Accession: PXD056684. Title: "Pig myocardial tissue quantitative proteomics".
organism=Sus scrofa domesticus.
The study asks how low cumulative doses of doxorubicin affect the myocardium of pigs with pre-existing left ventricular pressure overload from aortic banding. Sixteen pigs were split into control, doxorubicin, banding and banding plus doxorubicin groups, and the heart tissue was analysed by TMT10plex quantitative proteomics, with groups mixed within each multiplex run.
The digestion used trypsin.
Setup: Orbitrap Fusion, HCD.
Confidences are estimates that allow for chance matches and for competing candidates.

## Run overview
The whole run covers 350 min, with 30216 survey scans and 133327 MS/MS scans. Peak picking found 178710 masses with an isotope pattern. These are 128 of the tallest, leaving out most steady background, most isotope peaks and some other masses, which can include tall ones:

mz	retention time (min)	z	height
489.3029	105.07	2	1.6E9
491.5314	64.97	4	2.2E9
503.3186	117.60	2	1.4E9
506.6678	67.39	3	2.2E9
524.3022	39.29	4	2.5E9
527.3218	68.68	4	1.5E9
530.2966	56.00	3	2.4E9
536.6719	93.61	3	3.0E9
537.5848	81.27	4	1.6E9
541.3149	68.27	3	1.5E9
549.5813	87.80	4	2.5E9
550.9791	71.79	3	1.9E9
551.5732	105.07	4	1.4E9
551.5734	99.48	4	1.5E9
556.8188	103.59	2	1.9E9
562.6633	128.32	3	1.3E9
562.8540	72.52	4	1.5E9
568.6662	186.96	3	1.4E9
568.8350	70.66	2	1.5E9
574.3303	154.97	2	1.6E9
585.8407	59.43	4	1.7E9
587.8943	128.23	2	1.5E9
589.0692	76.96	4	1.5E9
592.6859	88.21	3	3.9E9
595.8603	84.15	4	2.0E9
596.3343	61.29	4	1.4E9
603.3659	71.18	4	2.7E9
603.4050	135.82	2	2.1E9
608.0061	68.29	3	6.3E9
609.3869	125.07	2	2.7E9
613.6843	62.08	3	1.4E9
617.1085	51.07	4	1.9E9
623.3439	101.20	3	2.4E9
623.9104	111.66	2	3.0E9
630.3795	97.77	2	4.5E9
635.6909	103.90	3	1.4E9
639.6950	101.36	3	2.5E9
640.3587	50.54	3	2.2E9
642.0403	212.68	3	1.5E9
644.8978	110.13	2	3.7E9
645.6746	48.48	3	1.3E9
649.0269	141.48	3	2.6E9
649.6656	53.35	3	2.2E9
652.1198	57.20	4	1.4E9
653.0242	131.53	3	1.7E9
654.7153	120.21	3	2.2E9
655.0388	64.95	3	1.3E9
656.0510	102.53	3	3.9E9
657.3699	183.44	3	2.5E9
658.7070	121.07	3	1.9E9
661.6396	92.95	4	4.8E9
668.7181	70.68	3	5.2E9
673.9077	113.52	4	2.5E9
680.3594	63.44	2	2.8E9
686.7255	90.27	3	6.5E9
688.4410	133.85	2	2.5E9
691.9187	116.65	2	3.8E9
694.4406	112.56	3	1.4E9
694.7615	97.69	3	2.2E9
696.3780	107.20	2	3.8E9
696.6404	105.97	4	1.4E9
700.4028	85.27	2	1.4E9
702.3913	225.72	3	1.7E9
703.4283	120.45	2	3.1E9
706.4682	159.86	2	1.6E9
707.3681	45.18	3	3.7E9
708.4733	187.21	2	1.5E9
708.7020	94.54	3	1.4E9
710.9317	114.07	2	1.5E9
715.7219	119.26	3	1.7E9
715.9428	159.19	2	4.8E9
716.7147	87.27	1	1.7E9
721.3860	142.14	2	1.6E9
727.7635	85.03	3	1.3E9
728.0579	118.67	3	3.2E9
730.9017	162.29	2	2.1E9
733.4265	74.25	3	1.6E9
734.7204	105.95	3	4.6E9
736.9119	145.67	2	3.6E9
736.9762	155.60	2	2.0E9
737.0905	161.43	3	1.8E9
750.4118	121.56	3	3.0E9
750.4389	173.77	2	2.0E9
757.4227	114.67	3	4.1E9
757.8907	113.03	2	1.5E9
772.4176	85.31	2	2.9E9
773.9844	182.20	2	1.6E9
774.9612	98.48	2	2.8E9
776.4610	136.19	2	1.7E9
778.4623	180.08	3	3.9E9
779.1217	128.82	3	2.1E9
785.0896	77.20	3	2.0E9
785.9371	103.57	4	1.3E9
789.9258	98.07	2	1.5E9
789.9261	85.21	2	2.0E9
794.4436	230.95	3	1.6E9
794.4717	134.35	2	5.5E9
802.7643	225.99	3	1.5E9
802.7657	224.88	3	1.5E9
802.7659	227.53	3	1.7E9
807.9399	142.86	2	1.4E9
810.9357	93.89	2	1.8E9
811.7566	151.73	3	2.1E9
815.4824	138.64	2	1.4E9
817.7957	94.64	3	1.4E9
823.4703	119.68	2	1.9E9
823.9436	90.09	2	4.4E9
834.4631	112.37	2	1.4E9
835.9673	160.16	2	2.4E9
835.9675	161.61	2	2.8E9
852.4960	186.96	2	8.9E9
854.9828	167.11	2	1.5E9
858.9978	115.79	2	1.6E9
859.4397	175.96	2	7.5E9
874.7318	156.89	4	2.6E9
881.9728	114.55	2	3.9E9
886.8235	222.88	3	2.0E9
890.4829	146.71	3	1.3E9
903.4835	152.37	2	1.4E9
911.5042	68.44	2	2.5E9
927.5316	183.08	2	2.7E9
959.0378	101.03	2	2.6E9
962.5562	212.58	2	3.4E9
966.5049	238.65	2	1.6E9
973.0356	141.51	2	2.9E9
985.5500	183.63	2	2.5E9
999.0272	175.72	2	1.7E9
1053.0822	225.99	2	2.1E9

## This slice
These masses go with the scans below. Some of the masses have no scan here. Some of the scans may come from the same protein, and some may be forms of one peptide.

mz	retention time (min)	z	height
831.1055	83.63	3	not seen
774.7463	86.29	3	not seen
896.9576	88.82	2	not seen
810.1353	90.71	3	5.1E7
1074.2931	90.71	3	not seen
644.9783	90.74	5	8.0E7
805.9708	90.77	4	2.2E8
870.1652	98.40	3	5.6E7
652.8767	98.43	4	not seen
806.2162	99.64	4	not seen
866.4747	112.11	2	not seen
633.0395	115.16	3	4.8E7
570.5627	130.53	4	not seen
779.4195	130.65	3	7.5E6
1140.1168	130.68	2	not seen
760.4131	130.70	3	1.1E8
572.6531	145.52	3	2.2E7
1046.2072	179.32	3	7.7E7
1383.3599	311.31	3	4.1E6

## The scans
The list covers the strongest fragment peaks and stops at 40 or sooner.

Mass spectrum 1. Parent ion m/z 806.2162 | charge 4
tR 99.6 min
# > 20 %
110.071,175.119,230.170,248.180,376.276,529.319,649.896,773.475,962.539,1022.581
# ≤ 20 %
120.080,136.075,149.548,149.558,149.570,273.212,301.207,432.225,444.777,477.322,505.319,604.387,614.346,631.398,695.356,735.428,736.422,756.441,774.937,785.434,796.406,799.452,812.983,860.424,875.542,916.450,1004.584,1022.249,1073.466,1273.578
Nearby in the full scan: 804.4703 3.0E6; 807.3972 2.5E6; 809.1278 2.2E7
Candidate sequences:
  [TMT6plex]-AIN[Deamidated]QAGVGK[TMT6plex]PSDLAGPVVAETRPGTK[TMT6plex] (0.85)
  none of these (0.15)
Source protein: Myomesin-1 (MYOM1, A0A5G2RCH7)
Labelled peaks:
tag ion 230.17
y1+ 376.28
b9++ 649.90
y17++ 962.54
b3+ 529.32
b12++ 799.45
b6+ 785.43
y4+ 631.40
y6++ 444.78
y14++ 812.98
b1+ 301.21
y13++ 756.44
y2+ 477.32
a1+ 273.21

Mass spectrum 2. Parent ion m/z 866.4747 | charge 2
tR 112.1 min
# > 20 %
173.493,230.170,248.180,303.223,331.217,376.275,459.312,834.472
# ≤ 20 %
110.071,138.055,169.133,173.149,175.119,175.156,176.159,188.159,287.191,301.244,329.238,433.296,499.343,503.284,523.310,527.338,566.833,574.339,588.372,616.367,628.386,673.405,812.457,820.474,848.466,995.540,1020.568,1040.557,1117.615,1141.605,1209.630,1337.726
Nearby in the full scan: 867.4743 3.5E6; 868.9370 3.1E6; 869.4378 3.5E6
Candidate sequences:
  [TMT6plex]-TPVTGYFVDM[Oxidation]K[TMT6plex] (0.99)
Source protein: Myomesin-1 (MYOM1, A0A5G2RCH7)
Labelled peaks:
tag ion 230.17
precursor-CH4SO++ 834.47
b1+ 331.22
y1+ 376.28
y2-CH4SO+ 459.31
a1+ 303.22
a6+ 820.47
y10-CH4SO+ 1337.73
y3-CH4SO+ 574.34
b9+ 1209.63
y2+ 523.31
y8-CH4SO+ 1141.61
b3+ 527.34
b6+ 848.47
y7-CH4SO+ 1040.56
y4-CH4SO+ 673.41
a3+ 499.34
b7+ 995.54
b4+ 628.39

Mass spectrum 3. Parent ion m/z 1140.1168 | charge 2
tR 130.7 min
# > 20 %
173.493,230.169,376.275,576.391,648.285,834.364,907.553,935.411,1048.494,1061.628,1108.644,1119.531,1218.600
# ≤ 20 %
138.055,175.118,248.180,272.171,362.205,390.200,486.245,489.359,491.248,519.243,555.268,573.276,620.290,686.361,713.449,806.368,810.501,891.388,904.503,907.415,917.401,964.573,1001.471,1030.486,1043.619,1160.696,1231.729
Candidate sequences:
  [TMT6plex]-C[Carbamidomethyl]EEWTIAVPGPPHSLK[TMT6plex] (0.99)
Source protein: Myomesin-1 (MYOM1, A0A5G2RCH7)
Labelled peaks:
y8+ 1061.63
b7+ 1119.53
tag ion 230.17
b5+ 935.41
b3+ 648.29
y6+ 907.55
b6+ 1048.49
b8+ 1218.60
y1+ 376.28
y3+ 576.39
b4+ 834.36
y5+ 810.50
b1+ 390.20
b2+ 519.24
a4+ 806.37
y7+ 964.57
b5-H2O+ 917.40
y2+ 489.36
b6-H2O+ 1030.49
y4+ 713.45
a3+ 620.29
y9+ 1160.70
a2+ 491.25
int. PGPPH 486.25
a1+ 362.21
y8-H2O+ 1043.62
y10+ 1231.73
a5+ 907.42
int. PGPPHS 573.28

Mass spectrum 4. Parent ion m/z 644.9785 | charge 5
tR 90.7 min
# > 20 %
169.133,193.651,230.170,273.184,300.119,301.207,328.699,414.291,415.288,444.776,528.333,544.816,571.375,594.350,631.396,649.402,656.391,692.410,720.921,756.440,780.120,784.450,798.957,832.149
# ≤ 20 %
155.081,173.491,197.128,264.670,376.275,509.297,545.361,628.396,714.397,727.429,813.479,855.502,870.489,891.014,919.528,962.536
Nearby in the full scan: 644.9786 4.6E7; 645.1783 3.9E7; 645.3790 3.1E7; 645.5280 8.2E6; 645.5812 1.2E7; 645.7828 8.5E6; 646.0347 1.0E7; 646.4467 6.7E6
Against scan 1, this peptide measures about 0.98 Da lighter. Shared peaks include that scan's b1+, y1+, y4+, y6++, y13++ and y17++. Moved by the same mass, divided by the ion's charge: scan 1's b3+ to 528.33, b6+ to 784.45, b9++ to 649.40, b12++ to 798.96.
Candidate sequences:
  [TMT6plex]-AINQAGVGK[TMT6plex]PSDLAGPVVAETRPGTK[TMT6plex] (0.99)
Source protein: Myomesin-1 (MYOM1, A0A5G2RCH7)
Labelled peaks:
y9++ 594.35
tag ion 230.17
y8++ 544.82
b2+ 414.29
b3+ 528.33
b4+ 656.39
y4+ 631.40
y12++ 720.92
b1+ 301.21
b12++ 798.96
y6++ 444.78
b6+ 784.45
y11++ 692.41
b9++ 649.40
int. GK[TMT6plex] 415.29
int. PV-CO 169.13
y21+++ 832.15
y19+++ 780.12
int. GVGK[TMT6plex] 571.38
int. PSD 300.12
y13++ 756.44
y1+ 376.28
y17++ 962.54
b15++ 919.53
int. GP 155.08
y7++ 509.30
b5+ 727.43
b13++ 855.50
int. PV 197.13
y15++ 870.49
b14++ 891.01
a4+ 628.40

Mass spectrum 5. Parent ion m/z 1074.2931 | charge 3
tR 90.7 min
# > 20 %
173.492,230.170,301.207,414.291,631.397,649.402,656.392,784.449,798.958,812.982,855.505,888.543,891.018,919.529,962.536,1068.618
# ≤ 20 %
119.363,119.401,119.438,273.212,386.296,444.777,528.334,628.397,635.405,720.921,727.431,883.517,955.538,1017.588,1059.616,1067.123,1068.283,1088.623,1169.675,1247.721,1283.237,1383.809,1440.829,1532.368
The same neutral mass as scan 4, at another charge and at about the same time. Shared peaks include that scan's b12++, b13++, b14++, b15++, y4+, y6++, y12++ and y17++.
Candidate sequences:
  [TMT6plex]-AINQAGVGK[TMT6plex]PSDLAGPVVAETRPGTK[TMT6plex] (0.99)
Source protein: Myomesin-1 (MYOM1, A0A5G2RCH7)
Labelled peaks:
b12++ 798.96
tag ion 230.17
b9++ 649.40
precursor-NH3+++ 1068.62
b1+ 301.21
y14++ 812.98
y17++ 962.54
b14++ 891.02
b2+ 414.29
y4+ 631.40
b13++ 855.51
b4+ 656.39
b15++ 919.53
y6+ 888.54
b6+ 784.45
b3+ 528.33
y7+ 1017.59
y12++ 720.92
y6++ 444.78
b5+ 727.43
y19++ 1169.68
b7+ 883.52
y21++ 1247.72
a1+ 273.21
y12+ 1440.83
y11+ 1383.81
a2+ 386.30
y22++ 1283.24
precursor-H2O+++ 1068.28
y8+ 1088.62
a4+ 628.40
b18++ 1067.12

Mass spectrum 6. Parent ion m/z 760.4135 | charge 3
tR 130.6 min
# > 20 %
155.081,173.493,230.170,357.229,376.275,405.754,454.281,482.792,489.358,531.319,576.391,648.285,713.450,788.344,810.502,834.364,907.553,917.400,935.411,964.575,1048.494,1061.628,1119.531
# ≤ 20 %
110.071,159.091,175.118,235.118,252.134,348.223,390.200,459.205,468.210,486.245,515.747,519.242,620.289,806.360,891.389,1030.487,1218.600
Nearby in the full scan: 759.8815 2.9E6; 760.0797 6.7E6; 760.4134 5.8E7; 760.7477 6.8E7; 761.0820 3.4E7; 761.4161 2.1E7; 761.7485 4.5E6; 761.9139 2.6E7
Same neutral mass as scan 3, at another charge and at about the same time. The peaks in common include scan 3's y1+, y2+, y3+, y4+, y5+, y6+, y7+ and y8+.
Candidate sequences:
  [TMT6plex]-C[Carbamidomethyl]EEWTIAVPGPPHSLK[TMT6plex] (0.99)
Source protein: Myomesin-1 (MYOM1, A0A5G2RCH7)
Labelled peaks:
b5+ 935.41
y6++ 454.28
y5+ 810.50
y3+ 576.39
b7+ 1119.53
b5-H2O+ 917.40
y8+ 1061.63
y8++ 531.32
y1+ 376.28
y4+ 713.45
b3+ 648.29
b6+ 1048.49
b4+ 834.36
y4++ 357.23
int. PG 155.08
tag ion 230.17
y6+ 907.55
y2+ 489.36
y7+ 964.58
y7++ 482.79
y5++ 405.75
b1+ 390.20
int. PH 235.12
b8+ 1218.60
int. PGPPH 486.25
y4-H2O++ 348.22
immonium W 159.09
b2+ 519.24
b6-H2O+ 1030.49
immonium H 110.07
int. PGP 252.13
a3+ 620.29

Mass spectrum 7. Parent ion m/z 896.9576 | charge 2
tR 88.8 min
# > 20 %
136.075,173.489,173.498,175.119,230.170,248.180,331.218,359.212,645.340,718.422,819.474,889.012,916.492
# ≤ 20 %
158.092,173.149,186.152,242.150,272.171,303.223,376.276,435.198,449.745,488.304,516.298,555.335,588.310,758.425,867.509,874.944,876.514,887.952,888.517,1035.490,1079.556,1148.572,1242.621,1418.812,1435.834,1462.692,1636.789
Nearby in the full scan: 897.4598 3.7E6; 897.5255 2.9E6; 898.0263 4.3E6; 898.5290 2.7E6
Candidate sequences:
  [TMT6plex]-TGGAEITGYYVNYR (0.99)
Source protein: Myomesin-1 (MYOM1, A0A5G2RCH7)
Labelled peaks:
tag ion 230.17
b1+ 331.22
immonium Y 136.08
y1+ 175.12
b5+ 645.34
b8+ 916.49
b9+ 1079.56
b6+ 758.43
a1+ 303.22
b4+ 516.30
y1-NH3+ 158.09
precursor-H2O++ 887.95
y8+ 1035.49
b10+ 1242.62
y9+ 1148.57
a4+ 488.30
y3-NH3+ 435.20
y13+ 1462.69

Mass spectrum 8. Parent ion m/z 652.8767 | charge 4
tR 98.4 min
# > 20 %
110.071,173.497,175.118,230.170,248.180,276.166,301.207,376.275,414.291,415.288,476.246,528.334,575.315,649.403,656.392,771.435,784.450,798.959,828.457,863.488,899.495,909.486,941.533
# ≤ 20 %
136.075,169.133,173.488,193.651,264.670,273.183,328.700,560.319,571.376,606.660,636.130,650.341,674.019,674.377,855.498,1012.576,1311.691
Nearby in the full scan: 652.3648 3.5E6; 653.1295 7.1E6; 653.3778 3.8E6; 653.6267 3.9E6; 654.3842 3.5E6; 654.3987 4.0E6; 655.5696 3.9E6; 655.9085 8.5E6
Against scan 4, this peptide measures about 612.38 Da lighter. Recurring here: scan 4's b1+, b2+, b3+, b4+, b6+, b9++, b12++ and b13++.
Candidate sequences:
  [TMT6plex]-AINQAGVGK[TMT6plex]PSDLAGPVVAETR (0.99)
Source protein: Myomesin-1 (MYOM1, A0A5G2RCH7)
Labelled peaks:
tag ion 230.17
y5+ 575.32
b3+ 528.33
b2+ 414.29
y8+ 828.46
b4+ 656.39
b12++ 798.96
b1+ 301.21
y17++ 941.53
b6+ 784.45
y15++ 863.49
b9++ 649.40
y2+ 276.17
y7+ 771.44
y4+ 476.25
y9+ 899.50
y1+ 175.12
int. GK[TMT6plex] 415.29
y6+ 674.38
y13+ 1311.69
int. GVGK[TMT6plex] 571.38
y10+ 1012.58
b13++ 855.50

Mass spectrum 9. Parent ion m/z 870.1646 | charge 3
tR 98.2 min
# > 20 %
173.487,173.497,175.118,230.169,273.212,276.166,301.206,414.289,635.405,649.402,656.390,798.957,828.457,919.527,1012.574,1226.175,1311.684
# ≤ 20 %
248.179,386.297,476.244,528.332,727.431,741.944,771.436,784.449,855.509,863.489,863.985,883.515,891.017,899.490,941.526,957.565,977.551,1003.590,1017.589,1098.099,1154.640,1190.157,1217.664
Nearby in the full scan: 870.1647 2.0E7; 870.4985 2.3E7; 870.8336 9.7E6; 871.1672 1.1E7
The same neutral mass as scan 8, in a different charge state and at about the same time. Shared peaks include that scan's y4+, y7+, y8+, y9+, y10+, y13+, y15++ and y17++.
Candidate sequences:
  [TMT6plex]-AINQAGVGK[TMT6plex]PSDLAGPVVAETR (0.99)
Source protein: Myomesin-1 (MYOM1, A0A5G2RCH7)
Labelled peaks:
tag ion 230.17
b9++ 649.40
b12++ 798.96
y2+ 276.17
b1+ 301.21
y10+ 1012.57
y13+ 1311.68
b15++ 919.53
b4+ 656.39
y1+ 175.12
b2+ 414.29
a1+ 273.21
y8+ 828.46
b14++ 891.02
y15++ 13C 863.99
b3+ 528.33
y17++ 941.53
b5+ 727.43
b7+ 883.52
b6+ 784.45
y15++ 863.49
b17++ 1017.59
y9+ 899.49
y20++ 1098.10
a2+ 386.30
y7+ 771.44
y21++ 1154.64
y4+ 476.24

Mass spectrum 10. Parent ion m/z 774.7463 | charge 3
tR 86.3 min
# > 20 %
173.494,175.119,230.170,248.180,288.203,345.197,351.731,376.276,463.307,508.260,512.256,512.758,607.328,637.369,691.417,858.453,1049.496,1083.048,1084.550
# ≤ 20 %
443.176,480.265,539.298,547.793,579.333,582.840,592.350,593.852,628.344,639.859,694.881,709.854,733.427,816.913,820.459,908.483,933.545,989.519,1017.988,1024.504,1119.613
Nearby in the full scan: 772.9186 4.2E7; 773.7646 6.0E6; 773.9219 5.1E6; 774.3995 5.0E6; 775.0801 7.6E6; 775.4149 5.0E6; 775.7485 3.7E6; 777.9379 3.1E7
Candidate sequences:
  [TMT6plex]-DYVPTEDSPRLEVESK[TMT6plex] (0.99)
Source protein: Myomesin-1 (MYOM1, A0A5G2RCH7)
Labelled peaks:
y9++ 637.37
tag ion 230.17
b3+ 607.33
b2+ 508.26
y13++ 858.45
b1+ 345.20
b7+ 1049.50
y2+ 463.31
y4+ 691.42
y1+ 376.28
a3+ 579.33
y15++ 989.52
y3+ 592.35
y8++ 593.85
a2+ 480.27
y10++ 694.88
y5+ 820.46
int. PTED 443.18
y6+ 933.55

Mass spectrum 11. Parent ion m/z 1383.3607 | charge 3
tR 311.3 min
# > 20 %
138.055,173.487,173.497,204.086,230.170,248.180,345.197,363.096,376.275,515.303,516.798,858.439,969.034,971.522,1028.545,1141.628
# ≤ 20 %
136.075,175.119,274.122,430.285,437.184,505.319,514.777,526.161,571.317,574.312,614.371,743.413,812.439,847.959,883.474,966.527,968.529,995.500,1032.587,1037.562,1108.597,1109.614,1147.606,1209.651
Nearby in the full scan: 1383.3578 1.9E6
Candidate sequences:
  [TMT6plex]-DLGVEDLGIYSC[Carbamidomethyl]DVTETDGIAASYLIDEEELK[TMT6plex]R picked at isotope +1 (0.90)
Source protein: Myomesin-1 (MYOM1, A0A5G2RCH7)
Labelled peaks:
b6+ 858.44
b8+ 1028.55
y6++ 516.80
tag ion 230.17
b1+ 345.20
y15++ 13C 969.03
b9+ 1141.63
int. SC[Carbamidomethyl]D 363.10
b7+ 971.52
b3+ 515.30
immonium Y 136.08
y15++ 968.53
y1+ 175.12
b5+ 743.41
y7+ 1147.61
y13++ 883.47
b4+ 614.37
y12++ 847.96
y7++ 574.31
y6+ 1032.59
int. YSC[Carbamidomethyl]D 526.16
y11++ 812.44
a2+ 430.29

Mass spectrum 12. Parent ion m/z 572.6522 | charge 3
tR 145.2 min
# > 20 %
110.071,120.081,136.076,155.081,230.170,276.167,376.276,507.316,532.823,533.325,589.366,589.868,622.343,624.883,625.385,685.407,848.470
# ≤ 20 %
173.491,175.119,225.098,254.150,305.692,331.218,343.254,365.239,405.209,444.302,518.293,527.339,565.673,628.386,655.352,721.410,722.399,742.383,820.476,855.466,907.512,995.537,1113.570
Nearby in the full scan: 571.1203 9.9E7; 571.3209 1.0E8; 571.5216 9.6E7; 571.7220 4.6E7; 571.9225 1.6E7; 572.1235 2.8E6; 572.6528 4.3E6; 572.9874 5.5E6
Against scan 2, the neutral mass is about 16.00 Da lighter. Recurring here: that scan's b1+, b3+, b4+, b6+, b7+ and y1+. Shifted by that mass: that scan's y2+ to 507.32.
Candidate sequences:
  [TMT6plex]-TPVTGYFVDMK[TMT6plex] (0.99)
Source protein: Myomesin-1 (MYOM1, A0A5G2RCH7)
Labelled peaks:
b5+ 685.41
immonium F 120.08
y3+ 622.34
immonium Y 136.08
tag ion 230.17
y2+ 507.32
y1+ 376.28
b6+ 848.47
b1+ 331.22
a6+ 820.48
y4+ 721.41
b4+ 628.39
b3+ 527.34
b7+ 995.54

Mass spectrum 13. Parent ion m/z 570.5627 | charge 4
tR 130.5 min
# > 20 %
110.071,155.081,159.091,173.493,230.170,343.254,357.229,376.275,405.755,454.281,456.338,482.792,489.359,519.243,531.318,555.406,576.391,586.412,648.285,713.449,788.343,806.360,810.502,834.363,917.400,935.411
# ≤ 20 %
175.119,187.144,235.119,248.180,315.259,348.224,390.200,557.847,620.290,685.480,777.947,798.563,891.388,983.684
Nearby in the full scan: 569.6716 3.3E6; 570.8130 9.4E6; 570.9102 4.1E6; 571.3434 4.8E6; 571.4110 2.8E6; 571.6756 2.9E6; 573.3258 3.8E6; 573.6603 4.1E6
Same neutral mass as scan 3, at another charge and at about the same time. Recurring here: that scan's b3+, b4+, b5+, y1+, y2+, y3+, y4+ and y5+.
Candidate sequences:
  [TMT6plex]-C[Carbamidomethyl]EEWTIAVPGPPHSLK[TMT6plex] (0.99)
Source protein: Myomesin-1 (MYOM1, A0A5G2RCH7)
Labelled peaks:
y6++ 454.28
y8++ 531.32
tag ion 230.17
y3+ 576.39
b3+ 648.29
b5-H2O+ 917.40
y5+ 810.50
y1+ 376.28
b5+ 935.41
immonium W 159.09
y2+ 489.36
b4+ 834.36
int. PG 155.08
y4++ 357.23
y4+ 713.45
y7++ 482.79
b2+ 519.24
immonium H 110.07
y5++ 405.76
int. PH 235.12
b1+ 390.20
a3+ 620.29
y4-H2O++ 348.22

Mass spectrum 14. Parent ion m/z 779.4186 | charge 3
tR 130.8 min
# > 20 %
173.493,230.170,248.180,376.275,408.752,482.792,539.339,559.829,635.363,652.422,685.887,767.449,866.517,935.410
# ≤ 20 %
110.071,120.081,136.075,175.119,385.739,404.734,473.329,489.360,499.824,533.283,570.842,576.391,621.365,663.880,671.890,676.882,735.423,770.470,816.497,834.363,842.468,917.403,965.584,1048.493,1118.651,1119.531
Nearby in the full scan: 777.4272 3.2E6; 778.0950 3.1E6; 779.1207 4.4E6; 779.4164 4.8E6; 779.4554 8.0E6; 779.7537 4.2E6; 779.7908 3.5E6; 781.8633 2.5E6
Relative to scan 13, this peptide measures about 57.01 Da heavier. The peaks in common include that scan's b4+, b5+, y1+, y2+ and y3+. Shifted by that mass, divided by the ion's charge: that scan's y4+ to 770.47, y4++ to 385.74, y6++ to 482.79, y8++ to 559.83.
Candidate sequences:
  [TMT6plex]-C[Carbamidomethyl]EEWTIAVPGPPH[Carbamidomethyl]SLK[TMT6plex] (0.90)
Source protein: Myomesin-1 (MYOM1, A0A5G2RCH7)
Labelled peaks:
tag ion 230.17
y1+ 376.28
b5+ 935.41
y8++ 559.83
y6++ 482.79
immonium H 110.07
b5-H2O+ 917.40
b7+ 1119.53
y8+ 1118.65
y3+ 576.39
y4++ 385.74
b6+ 1048.49
y2+ 489.36
b4+ 834.36
y4+ 770.47

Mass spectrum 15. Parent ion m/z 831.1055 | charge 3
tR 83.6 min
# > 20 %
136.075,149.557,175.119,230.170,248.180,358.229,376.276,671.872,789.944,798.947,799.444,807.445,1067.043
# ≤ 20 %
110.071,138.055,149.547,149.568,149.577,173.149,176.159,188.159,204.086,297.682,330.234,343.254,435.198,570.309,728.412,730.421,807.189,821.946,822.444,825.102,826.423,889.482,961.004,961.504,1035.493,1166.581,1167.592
Candidate sequences:
  [TMT6plex]-QPDK[TMT6plex]TGGAEITGYYVNYR picked at isotope +1 (0.80)
  none of these (0.20)
Source protein: Myomesin-1 (MYOM1, A0A5G2RCH7), if the peptide is right
Labelled peaks:
tag ion 230.17
b1+ 358.23
y1+ 175.12
y17++ 1067.04
b12++ 807.45
immonium Y 136.08
b9++ 671.87
a1+ 330.23
b14-H2O++ 961.50
b3+ 570.31
y15++ 961.00
y8+ 1035.49
precursor-NH3+++ 825.10
b10++ 728.41
y3-NH3+ 435.20

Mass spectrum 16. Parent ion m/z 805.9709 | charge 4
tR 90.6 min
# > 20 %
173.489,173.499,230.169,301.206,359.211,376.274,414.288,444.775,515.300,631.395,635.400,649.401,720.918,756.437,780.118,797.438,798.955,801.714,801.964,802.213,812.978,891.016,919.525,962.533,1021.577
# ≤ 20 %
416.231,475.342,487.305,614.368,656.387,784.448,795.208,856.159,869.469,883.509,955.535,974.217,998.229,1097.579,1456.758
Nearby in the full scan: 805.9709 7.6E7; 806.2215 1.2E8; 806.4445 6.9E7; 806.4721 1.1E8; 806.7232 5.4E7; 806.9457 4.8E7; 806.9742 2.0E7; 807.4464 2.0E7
Same neutral mass as scan 4, in a different charge state and at about the same time. Recurring here: scan 4's b15++, y1+, y4+, y6++, y12++, y13++, y17++ and y19+++.
Candidate sequences:
  [TMT6plex]-AINQAGVGK[TMT6plex]PSDLAGPVVAETRPGTK[TMT6plex] (0.99)
Source protein: Myomesin-1 (MYOM1, A0A5G2RCH7)
Labelled peaks:
tag ion 230.17
b9++ 649.40
b12++ 798.96
y4+ 631.40
y6++ 444.78
y17++ 962.53
y1+ 376.27
b1+ 301.21
y14++ 812.98
precursor-NH3++++ 13C2 802.21
b2+ 414.29
b14++ 891.02
precursor-NH3++++ 801.71
y12++ 720.92
y13++ 756.44
b15++ 919.53
precursor-NH3++++ 13C 801.96
y19+++ 780.12
b7+ 883.51
y4-NH3+ 614.37
b6+ 784.45
b4+ 656.39
y25+++ 974.22

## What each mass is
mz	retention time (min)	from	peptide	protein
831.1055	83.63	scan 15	[TMT6plex]-QPDK[TMT6plex]TGGAEITGYYVNYR picked at isotope +1 (uncertain)	MYOM1, if the peptide is right
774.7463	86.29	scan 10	[TMT6plex]-DYVPTEDSPRLEVESK[TMT6plex]	MYOM1
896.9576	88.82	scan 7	[TMT6plex]-TGGAEITGYYVNYR	MYOM1
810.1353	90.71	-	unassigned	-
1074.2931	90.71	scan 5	[TMT6plex]-AINQAGVGK[TMT6plex]PSDLAGPVVAETRPGTK[TMT6plex]	MYOM1
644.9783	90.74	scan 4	[TMT6plex]-AINQAGVGK[TMT6plex]PSDLAGPVVAETRPGTK[TMT6plex]	MYOM1
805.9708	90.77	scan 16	[TMT6plex]-AINQAGVGK[TMT6plex]PSDLAGPVVAETRPGTK[TMT6plex]	MYOM1
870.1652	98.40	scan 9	[TMT6plex]-AINQAGVGK[TMT6plex]PSDLAGPVVAETR	MYOM1
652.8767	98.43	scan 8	[TMT6plex]-AINQAGVGK[TMT6plex]PSDLAGPVVAETR	MYOM1
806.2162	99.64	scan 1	[TMT6plex]-AIN[Deamidated]QAGVGK[TMT6plex]PSDLAGPVVAETRPGTK[TMT6plex]	MYOM1
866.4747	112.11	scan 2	[TMT6plex]-TPVTGYFVDM[Oxidation]K[TMT6plex]	MYOM1
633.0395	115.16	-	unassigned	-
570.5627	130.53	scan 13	[TMT6plex]-C[Carbamidomethyl]EEWTIAVPGPPHSLK[TMT6plex]	MYOM1
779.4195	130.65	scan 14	[TMT6plex]-C[Carbamidomethyl]EEWTIAVPGPPH[Carbamidomethyl]SLK[TMT6plex]	MYOM1
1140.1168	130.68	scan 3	[TMT6plex]-C[Carbamidomethyl]EEWTIAVPGPPHSLK[TMT6plex]	MYOM1
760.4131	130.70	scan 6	[TMT6plex]-C[Carbamidomethyl]EEWTIAVPGPPHSLK[TMT6plex]	MYOM1
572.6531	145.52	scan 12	[TMT6plex]-TPVTGYFVDMK[TMT6plex]	MYOM1
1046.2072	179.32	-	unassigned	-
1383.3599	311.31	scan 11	[TMT6plex]-DLGVEDLGIYSC[Carbamidomethyl]DVTETDGIAASYLIDEEELK[TMT6plex]R picked at isotope +1	MYOM1

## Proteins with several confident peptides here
- Scans 1, 2, 3, 4, 5, 6, 7, 8, 9, 10, 11, 12, 13, 14 and 16: 7 peptides of Myomesin-1 (MYOM1, A0A5G2RCH7). These scans cover residues 831-844, 902-917, 939-949, 988-1013, 1045-1060 and 1070-1102 of its 1559 residues. Scan 15 may belong here too.